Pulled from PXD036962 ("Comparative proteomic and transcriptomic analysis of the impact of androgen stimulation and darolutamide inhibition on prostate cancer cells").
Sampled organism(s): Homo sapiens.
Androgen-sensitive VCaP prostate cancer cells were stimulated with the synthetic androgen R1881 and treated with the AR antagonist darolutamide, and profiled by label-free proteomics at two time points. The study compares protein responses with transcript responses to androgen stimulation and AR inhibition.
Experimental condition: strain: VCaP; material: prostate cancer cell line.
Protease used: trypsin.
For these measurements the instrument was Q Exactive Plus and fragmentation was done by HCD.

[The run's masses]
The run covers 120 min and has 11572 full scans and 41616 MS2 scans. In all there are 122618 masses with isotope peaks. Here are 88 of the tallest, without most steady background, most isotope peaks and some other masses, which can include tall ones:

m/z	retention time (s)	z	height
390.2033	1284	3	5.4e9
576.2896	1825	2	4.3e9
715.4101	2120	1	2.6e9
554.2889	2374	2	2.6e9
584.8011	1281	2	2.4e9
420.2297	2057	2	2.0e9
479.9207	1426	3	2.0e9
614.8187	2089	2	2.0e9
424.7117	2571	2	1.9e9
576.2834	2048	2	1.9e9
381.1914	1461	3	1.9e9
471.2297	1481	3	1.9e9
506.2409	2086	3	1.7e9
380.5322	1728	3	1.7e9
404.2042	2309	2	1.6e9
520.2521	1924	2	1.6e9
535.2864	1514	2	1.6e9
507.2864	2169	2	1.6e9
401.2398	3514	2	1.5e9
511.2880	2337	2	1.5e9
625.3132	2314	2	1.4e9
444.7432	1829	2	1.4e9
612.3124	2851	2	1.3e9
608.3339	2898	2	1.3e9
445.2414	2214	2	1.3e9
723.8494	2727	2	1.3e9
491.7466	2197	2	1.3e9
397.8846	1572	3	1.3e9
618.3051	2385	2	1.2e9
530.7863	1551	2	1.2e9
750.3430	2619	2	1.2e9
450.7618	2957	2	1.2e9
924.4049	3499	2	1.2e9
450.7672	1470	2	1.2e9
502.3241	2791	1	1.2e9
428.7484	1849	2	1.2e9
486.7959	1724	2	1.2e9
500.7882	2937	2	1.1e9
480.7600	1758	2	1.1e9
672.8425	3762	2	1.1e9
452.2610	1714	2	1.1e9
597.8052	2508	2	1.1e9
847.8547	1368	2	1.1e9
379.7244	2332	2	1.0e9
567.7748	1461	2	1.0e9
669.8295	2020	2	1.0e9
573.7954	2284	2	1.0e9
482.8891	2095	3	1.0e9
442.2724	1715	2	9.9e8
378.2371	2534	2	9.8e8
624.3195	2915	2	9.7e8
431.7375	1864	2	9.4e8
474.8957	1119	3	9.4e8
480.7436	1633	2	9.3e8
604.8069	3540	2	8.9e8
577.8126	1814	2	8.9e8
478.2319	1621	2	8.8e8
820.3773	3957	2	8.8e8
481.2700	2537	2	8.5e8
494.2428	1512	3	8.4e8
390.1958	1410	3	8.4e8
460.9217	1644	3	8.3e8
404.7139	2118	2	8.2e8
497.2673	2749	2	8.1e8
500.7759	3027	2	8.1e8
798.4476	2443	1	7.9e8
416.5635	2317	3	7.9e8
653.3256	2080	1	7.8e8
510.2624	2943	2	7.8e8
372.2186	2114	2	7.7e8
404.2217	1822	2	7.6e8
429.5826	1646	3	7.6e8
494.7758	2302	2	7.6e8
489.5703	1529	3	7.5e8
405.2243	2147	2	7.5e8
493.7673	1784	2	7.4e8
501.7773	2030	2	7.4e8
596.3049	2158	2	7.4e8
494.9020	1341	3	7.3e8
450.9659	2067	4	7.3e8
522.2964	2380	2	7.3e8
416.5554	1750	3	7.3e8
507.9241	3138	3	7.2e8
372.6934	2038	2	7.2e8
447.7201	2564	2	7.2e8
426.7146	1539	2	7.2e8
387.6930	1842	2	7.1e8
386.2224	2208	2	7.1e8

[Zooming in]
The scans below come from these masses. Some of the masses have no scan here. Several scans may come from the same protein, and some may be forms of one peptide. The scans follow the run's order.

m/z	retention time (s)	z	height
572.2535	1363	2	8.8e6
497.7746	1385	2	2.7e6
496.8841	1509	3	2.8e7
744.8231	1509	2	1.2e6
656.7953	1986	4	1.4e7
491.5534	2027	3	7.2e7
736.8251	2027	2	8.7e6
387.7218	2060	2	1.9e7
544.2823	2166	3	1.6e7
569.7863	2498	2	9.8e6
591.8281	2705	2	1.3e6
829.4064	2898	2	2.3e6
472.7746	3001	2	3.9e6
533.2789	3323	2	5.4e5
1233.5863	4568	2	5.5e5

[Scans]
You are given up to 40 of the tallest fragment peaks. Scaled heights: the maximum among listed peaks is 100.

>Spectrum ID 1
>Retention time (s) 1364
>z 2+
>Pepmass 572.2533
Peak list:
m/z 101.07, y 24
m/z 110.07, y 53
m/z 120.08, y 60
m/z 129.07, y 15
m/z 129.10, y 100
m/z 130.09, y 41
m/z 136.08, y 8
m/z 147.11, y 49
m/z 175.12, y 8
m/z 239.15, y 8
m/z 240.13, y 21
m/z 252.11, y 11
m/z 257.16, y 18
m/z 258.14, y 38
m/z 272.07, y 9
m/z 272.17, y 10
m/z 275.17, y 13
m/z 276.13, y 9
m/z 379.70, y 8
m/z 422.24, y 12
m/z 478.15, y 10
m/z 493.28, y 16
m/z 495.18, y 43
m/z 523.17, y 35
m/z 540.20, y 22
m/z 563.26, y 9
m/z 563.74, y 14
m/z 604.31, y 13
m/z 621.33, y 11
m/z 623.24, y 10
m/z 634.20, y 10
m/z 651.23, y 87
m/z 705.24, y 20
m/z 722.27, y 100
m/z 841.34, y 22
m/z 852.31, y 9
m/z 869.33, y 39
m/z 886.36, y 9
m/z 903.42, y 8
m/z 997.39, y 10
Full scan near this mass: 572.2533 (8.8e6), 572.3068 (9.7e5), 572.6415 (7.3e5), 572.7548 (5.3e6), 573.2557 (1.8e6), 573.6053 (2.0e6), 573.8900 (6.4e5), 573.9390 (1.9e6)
Fragment ions: 147.11 y1 | 275.17 y2 | 422.24 y3 | 493.28 y4 | 621.33 y5 | 379.70 y6^2+ | 272.07 b2 | 523.17 b4 | 651.23 b5 | 722.27 b6 | 869.33 b7 | 997.39 b8 | 129.10 y1-H2O | 130.09 y1-NH3 | 257.16 y2-H2O | 258.14 y2-NH3 | 604.31 y5-NH3 | 634.20 b5-NH3 | 705.24 b6-NH3 | 852.31 b7-NH3 | 495.18 a4 | 623.24 a5 | 841.34 a7 | 563.74 parent-NH3^2+ | 252.11 int NH | 276.13 int FQ | 540.20 int C(+57.02)NHQ | 101.07 Q immonium | 110.07 H immonium | 120.08 F immonium
Peptide matches:
#1 (-17.03)-QC(+57.02)NHQAFQK - 99%
Protein: ATP-dependent (S)-NAD(P)H-hydrate dehydratase (NAXD, Q8IW45)

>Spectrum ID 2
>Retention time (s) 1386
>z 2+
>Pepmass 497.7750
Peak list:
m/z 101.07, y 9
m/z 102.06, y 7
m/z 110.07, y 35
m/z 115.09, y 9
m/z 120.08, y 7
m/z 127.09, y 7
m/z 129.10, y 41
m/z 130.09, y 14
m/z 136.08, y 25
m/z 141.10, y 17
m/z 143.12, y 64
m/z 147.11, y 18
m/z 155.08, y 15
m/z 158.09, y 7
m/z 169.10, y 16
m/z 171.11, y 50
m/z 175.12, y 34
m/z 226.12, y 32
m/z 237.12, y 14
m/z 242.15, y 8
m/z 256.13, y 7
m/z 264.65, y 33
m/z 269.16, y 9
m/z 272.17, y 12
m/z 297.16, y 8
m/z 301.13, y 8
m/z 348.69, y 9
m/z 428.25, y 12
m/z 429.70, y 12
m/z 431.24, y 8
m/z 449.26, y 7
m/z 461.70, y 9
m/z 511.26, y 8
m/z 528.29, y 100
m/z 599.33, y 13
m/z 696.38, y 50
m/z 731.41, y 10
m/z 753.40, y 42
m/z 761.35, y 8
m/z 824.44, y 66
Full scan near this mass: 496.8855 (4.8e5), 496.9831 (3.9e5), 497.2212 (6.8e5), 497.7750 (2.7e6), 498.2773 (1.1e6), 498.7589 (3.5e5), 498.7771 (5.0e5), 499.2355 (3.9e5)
Fragment ions: 175.12 y1 | 431.24 y5 | 528.29 y6 | 264.65 y6^2+ | 599.33 y7 | 696.38 y8 | 348.69 y8^2+ | 753.40 y9 | 824.44 y10 | 171.11 b2 | 242.15 b3 | 158.09 y1-NH3 | 511.26 y6-NH3 | 143.12 a2 | 127.09 int GP-CO | 141.10 int PA-CO | 155.08 int GP | 169.10 int PA | 226.12 int AGP | 297.16 int AGPA
Peptide matches:
#1 AVAGPAPGAGAR - 99%
Protein: Lysosomal cobalamin transporter ABCD4 (ABCD4, O14678)

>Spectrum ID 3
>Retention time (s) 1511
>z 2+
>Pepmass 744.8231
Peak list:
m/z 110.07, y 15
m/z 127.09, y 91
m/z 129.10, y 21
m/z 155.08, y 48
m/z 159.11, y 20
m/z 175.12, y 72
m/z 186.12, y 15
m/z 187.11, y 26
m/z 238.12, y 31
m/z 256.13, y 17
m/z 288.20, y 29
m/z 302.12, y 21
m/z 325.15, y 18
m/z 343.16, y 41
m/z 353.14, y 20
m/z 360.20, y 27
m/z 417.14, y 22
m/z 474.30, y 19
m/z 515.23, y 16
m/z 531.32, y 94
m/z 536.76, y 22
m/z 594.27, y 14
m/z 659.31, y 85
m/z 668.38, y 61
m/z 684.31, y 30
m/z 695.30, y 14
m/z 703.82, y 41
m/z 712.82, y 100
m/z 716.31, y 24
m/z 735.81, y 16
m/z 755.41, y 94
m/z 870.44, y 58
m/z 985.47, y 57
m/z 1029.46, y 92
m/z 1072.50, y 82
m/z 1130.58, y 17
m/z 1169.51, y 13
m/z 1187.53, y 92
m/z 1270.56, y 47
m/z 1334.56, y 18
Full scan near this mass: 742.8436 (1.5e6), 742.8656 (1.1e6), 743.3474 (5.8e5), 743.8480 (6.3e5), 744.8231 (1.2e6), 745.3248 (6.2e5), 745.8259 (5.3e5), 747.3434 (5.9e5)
Fragment ions: 175.12 y1 | 288.20 y2 | 474.30 y4 | 531.32 y5 | 668.38 y6 | 755.41 y7 | 870.44 y8 | 985.47 y9 | 1072.50 y10 | 536.76 y10^2+ | 1187.53 y11 | 594.27 y11^2+ | 1334.56 y12 | 716.31 y13^2+ | 155.08 b2 | 302.12 b3 | 417.14 b4 | 1169.51 y11-H2O | 1270.56 y12-CH4SO | 684.31 y13-CH4SO^2+ | 238.12 b3-CH4SO | 353.14 b4-CH4SO | 127.09 a2 | 712.82 parent-CH4SO^2+ | 735.81 parent-H2O^2+ | 159.11 int SV-CO | 187.11 int SV | 110.07 H immonium
Peptide matches:
#1 GPM(+15.99)DSDDSHGSVLR - 99%
Protein: ATP-dependent (S)-NAD(P)H-hydrate dehydratase (NAXD, Q8IW45)

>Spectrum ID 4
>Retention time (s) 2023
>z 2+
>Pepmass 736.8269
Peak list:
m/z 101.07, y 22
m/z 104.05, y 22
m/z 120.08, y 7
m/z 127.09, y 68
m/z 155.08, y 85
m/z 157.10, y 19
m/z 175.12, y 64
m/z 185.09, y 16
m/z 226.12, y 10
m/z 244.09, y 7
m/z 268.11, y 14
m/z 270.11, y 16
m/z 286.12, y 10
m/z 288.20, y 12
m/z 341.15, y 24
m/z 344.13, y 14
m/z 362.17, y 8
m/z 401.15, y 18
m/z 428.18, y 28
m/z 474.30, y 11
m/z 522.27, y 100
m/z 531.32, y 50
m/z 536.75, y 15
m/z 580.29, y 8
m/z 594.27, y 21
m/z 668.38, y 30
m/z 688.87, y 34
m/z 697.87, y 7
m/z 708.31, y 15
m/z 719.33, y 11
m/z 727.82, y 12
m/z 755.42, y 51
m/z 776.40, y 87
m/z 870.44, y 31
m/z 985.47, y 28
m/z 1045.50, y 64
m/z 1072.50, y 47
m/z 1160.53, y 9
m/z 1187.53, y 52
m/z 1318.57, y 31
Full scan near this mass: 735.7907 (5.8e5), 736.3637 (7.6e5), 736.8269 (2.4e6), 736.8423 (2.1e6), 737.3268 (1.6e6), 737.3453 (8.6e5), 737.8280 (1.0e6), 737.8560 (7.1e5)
Compared with scan 3, this peptide measures about 15.99 Da lighter. Recurring here: scan 3's y6, y7, y8, y9, y10, y10^2+, y11 and y11^2+. Shifted by that mass, divided by the ion's charge: that scan's b3 to 286.12, b4 to 401.15, y12 to 1318.57, y13^2+ to 708.31.
Fragment ions: 175.12 y1 | 288.20 y2 | 474.30 y4 | 531.32 y5 | 668.38 y6 | 755.42 y7 | 870.44 y8 | 985.47 y9 | 1072.50 y10 | 536.75 y10^2+ | 1187.53 y11 | 594.27 y11^2+ | 1318.57 y12 | 708.31 y13^2+ | 155.08 b2 | 286.12 b3 | 401.15 b4 | 268.11 b3-H2O | 127.09 a2 | 727.82 parent-H2O^2+ | 344.13 int PMD | 104.05 M immonium
Peptide matches:
#1 GPMDSDDSHGSVLR - 99%
Protein: ATP-dependent (S)-NAD(P)H-hydrate dehydratase (NAXD, Q8IW45)
Looks chimeric with: SPQDPGDPVQYNR/2 at m/z 736.84, with 185.09 b2 | 428.18 b4 | 580.29 y4 | 776.40 y6 | 1045.50 y9 | 1160.53 y10

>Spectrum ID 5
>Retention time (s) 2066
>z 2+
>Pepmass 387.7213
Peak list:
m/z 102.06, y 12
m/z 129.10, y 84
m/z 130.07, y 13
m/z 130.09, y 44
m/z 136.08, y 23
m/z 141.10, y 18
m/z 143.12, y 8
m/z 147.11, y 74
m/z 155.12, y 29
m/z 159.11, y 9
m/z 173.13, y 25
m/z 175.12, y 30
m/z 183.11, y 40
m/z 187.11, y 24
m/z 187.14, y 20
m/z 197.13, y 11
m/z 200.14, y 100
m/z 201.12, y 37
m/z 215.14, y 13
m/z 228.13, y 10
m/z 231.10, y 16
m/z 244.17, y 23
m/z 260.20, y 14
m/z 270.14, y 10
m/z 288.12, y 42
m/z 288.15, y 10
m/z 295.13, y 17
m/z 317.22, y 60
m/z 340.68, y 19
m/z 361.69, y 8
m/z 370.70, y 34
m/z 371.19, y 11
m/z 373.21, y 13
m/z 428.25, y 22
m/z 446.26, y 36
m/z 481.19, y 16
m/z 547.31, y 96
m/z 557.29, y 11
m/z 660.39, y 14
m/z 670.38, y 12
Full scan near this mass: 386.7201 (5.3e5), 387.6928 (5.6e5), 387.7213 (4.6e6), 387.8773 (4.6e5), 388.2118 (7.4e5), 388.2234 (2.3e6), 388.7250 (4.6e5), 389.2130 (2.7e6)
Fragment ions: 147.11 y1 | 260.20 y2 | 317.22 y3 | 446.26 y4 | 547.31 y5 | 660.39 y6 | 228.13 b2 | 129.10 y1-H2O | 130.09 y1-NH3 | 428.25 y4-H2O | 200.14 a2 | 187.14 int LT-CO | 197.13 int LT-H2O | 215.14 int LT | 231.10 int TE | 288.12 int TEG | 102.06 E immonium
Peptide matches:
#1 NLTEGLK - 75%
#2 NLTEGIK - 10%
#3 NITEGLK - 10%
Protein: Superkiller complex protein 3 (SKIC3, Q6PGP7) (or a close relative)

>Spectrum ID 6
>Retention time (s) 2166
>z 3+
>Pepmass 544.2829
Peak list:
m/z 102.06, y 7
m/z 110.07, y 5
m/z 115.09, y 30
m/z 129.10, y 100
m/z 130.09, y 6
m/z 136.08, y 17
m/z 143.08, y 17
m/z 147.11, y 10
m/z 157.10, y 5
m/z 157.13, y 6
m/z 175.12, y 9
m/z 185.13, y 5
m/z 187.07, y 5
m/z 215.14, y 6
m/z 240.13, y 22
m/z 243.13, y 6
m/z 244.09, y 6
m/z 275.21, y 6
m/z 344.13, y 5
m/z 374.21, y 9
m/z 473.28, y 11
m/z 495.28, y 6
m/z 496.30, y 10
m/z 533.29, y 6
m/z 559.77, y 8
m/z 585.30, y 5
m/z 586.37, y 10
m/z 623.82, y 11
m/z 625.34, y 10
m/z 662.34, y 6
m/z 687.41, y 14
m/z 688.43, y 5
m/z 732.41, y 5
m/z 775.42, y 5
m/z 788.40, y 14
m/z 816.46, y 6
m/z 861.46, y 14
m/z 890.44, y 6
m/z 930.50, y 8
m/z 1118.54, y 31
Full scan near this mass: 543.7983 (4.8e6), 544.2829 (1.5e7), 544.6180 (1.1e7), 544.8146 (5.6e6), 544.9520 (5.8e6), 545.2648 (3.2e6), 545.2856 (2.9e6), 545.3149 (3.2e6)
Fragment ions: 147.11 y1 | 275.21 y2 | 533.29 y4 | 662.34 y5 | 775.42 y6 | 890.44 y7 | 1118.54 y9 | 559.77 y9^2+ | 623.82 y10^2+ | 143.08 b2 | 129.10 y1-H2O | 130.09 y1-NH3 | 115.09 a2 | 344.13 int PMD | 102.06 E immonium
Peptide matches:
#1 AALEKPMDLEEEKK - 99%
Protein: Calmegin (CLGN, O14967)

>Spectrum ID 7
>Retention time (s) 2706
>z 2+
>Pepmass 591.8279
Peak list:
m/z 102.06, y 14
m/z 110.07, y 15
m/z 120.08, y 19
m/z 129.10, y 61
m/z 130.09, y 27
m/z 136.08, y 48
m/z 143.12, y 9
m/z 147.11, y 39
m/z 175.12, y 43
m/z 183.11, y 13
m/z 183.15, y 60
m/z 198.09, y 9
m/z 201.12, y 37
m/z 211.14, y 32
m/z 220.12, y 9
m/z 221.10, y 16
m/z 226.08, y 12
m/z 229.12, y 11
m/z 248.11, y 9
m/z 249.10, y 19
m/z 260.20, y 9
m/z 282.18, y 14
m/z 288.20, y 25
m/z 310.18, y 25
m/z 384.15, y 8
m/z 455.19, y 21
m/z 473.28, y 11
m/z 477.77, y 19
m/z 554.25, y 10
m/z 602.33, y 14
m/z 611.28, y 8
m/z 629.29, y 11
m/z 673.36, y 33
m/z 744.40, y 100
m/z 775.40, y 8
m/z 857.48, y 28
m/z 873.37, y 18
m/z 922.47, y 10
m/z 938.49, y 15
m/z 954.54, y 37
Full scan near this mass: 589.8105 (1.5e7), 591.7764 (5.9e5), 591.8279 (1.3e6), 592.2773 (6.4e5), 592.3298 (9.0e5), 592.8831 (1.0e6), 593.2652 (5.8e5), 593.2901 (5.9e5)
Fragment ions: 175.12 y1 | 473.28 y4 | 602.33 y5 | 673.36 y6 | 744.40 y7 | 857.48 y8 | 954.54 y9 | 477.77 y9^2+ | 229.12 b2 | 102.06 a1 | 201.12 a2 | 282.18 int PLA
Peptide matches:
#1 EVPLAAEQVAR - 99%
Protein: Zinc finger FYVE domain-containing protein 26 (ZFYVE26, Q68DK2)

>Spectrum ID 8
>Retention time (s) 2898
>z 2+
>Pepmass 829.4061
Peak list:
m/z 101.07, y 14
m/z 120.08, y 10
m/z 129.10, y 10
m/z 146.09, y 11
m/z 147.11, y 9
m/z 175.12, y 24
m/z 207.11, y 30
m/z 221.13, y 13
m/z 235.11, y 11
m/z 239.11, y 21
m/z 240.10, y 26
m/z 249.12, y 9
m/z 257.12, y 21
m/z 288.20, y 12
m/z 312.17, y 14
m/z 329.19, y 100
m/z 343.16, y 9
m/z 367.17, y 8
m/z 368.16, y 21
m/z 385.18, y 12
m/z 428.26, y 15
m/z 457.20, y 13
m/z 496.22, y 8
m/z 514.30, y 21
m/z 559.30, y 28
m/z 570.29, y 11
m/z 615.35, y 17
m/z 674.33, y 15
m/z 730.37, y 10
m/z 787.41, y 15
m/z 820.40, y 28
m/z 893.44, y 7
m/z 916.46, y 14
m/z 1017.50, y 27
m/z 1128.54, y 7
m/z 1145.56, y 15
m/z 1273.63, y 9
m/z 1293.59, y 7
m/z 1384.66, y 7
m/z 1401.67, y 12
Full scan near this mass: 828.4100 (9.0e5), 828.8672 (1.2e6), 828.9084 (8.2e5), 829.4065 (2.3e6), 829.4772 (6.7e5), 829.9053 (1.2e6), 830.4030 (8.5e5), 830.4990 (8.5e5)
Fragment ions: 175.12 y1 | 329.19 y3 | 428.26 y4 | 559.30 y5 | 674.33 y6 | 787.41 y7 | 916.46 y8 | 1017.50 y9 | 1145.56 y10 | 1273.63 y11 | 1401.67 y12 | 257.12 b2 | 385.18 b3 | 312.17 y3-NH3 | 1128.54 y10-NH3 | 1384.66 y12-NH3 | 239.11 b2-H2O | 240.10 b2-NH3 | 367.17 b3-H2O | 368.16 b3-NH3 | 496.22 b4-NH3 | 101.07 a1 | 820.40 parent-H2O^2+
Peptide matches:
#1 QQQQQTELDMVPGR - 99%
Protein: Aryl hydrocarbon receptor nuclear translocator (ARNT, P27540)

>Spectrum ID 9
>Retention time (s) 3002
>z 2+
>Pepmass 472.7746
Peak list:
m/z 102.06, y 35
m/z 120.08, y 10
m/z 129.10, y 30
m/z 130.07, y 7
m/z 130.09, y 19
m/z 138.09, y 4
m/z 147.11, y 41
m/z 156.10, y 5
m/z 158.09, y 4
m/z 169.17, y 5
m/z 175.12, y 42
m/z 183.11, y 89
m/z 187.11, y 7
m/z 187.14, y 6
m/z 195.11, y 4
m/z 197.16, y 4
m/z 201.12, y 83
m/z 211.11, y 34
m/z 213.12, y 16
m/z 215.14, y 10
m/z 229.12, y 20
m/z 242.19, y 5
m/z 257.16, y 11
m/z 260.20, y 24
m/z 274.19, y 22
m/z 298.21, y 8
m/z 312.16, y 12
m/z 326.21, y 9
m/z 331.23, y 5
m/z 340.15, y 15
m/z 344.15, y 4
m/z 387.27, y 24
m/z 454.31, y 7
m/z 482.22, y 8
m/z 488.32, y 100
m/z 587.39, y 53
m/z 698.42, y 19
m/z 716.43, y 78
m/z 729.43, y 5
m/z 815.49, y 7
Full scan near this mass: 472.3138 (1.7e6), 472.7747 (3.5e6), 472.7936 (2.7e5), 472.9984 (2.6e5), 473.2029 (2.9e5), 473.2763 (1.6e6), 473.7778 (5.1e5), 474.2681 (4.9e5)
Fragment ions: 175.12 y1 | 274.19 y2 | 387.27 y3 | 488.32 y4 | 587.39 y5 | 716.43 y6 | 815.49 y7 | 229.12 b2 | 158.09 y1-NH3 | 257.16 y2-NH3 | 698.42 y6-H2O | 211.11 b2-H2O | 340.15 b3-H2O | 102.06 a1 | 201.12 a2 | 187.14 int TL-CO | 215.14 int TL
Peptide matches:
#1 EVEVTLVR - 99%
Protein: Msx2-interacting protein (SPEN, Q96T58)

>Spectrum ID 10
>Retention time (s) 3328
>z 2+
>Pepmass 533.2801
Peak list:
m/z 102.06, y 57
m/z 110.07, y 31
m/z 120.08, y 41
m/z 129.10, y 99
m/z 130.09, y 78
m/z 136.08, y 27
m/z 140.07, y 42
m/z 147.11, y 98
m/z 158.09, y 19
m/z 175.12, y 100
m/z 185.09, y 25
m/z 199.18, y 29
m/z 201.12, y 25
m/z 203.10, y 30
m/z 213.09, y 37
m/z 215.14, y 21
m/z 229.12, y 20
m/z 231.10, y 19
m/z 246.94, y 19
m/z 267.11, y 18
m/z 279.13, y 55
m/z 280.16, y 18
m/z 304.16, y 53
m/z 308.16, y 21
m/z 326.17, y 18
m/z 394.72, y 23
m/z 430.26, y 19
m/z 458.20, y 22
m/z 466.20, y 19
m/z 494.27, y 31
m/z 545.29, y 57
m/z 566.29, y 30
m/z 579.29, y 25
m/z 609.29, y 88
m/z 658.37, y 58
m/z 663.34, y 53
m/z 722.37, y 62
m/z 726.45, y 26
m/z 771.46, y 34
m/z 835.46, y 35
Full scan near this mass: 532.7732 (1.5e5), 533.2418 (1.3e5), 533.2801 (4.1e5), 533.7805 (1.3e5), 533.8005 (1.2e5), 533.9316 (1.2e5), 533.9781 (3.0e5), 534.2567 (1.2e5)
Fragment ions: 147.11 y1 | 494.27 y4 | 609.29 y5 | 722.37 y6 | 835.46 y7 | 231.10 b2 | 129.10 y1-H2O | 130.09 y1-NH3 | 430.26 y4-CH4SO | 545.29 y5-CH4SO | 658.37 y6-CH4SO | 771.46 y7-CH4SO | 213.09 b2-H2O | 326.17 b3-H2O | 102.06 a1 | 203.10 a2
Peptide matches:
#1 ETLLDM(+15.99)SLK - 99%
Protein: Lysosomal cobalamin transporter ABCD4 (ABCD4, O14678)

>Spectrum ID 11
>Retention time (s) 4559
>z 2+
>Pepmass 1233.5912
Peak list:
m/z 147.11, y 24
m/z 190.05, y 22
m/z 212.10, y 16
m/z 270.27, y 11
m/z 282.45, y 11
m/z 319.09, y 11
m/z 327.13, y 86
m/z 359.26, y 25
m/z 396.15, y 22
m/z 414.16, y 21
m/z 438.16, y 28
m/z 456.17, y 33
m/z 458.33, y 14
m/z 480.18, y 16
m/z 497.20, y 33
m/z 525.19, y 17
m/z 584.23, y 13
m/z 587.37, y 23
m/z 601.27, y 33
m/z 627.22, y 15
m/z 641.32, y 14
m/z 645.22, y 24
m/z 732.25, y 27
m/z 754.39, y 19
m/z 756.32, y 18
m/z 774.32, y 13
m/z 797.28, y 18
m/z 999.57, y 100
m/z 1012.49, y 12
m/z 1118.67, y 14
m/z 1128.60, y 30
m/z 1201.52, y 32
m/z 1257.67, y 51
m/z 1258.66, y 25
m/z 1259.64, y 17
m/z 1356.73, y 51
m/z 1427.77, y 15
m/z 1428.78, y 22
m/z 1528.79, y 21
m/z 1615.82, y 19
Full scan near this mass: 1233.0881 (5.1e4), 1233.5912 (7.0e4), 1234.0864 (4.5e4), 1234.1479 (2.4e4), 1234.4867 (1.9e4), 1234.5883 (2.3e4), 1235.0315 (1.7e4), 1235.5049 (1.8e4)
Fragment ions: -
Peptide matches: no confident match

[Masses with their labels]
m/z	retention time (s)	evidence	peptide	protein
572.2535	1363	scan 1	(-17.03)-QC(+57.02)NHQAFQK	NAXD
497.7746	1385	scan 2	AVAGPAPGAGAR	ABCD4
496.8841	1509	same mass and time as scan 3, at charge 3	GPM(+15.99)DSDDSHGSVLR	NAXD
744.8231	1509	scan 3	GPM(+15.99)DSDDSHGSVLR	NAXD
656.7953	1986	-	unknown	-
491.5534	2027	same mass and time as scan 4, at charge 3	GPMDSDDSHGSVLR	NAXD
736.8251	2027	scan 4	GPMDSDDSHGSVLR	NAXD
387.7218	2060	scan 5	NLTEGLK (I or L uncertain)	SKIC3 (or a close relative)
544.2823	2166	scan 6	AALEKPMDLEEEKK	CLGN
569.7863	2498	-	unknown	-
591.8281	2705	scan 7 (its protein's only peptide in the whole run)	EVPLAAEQVAR	ZFYVE26 (rests on one peptide)
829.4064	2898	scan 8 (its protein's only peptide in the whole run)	QQQQQTELDMVPGR	ARNT (rests on one peptide)
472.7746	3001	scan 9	EVEVTLVR	SPEN
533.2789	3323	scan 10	ETLLDM(+15.99)SLK	ABCD4
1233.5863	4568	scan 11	unknown	-

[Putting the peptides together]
- Scans 1, 3 and 4: 2 peptides of ATP-dependent (S)-NAD(P)H-hydrate dehydratase (NAXD, Q8IW45). These scans cover residues 220-233 and 315-323 of its 347 residues.
- Scans 2 and 10: 2 peptides of Lysosomal cobalamin transporter ABCD4 (ABCD4, O14678). These scans cover residues 2-13 and 349-357 of its 606 residues.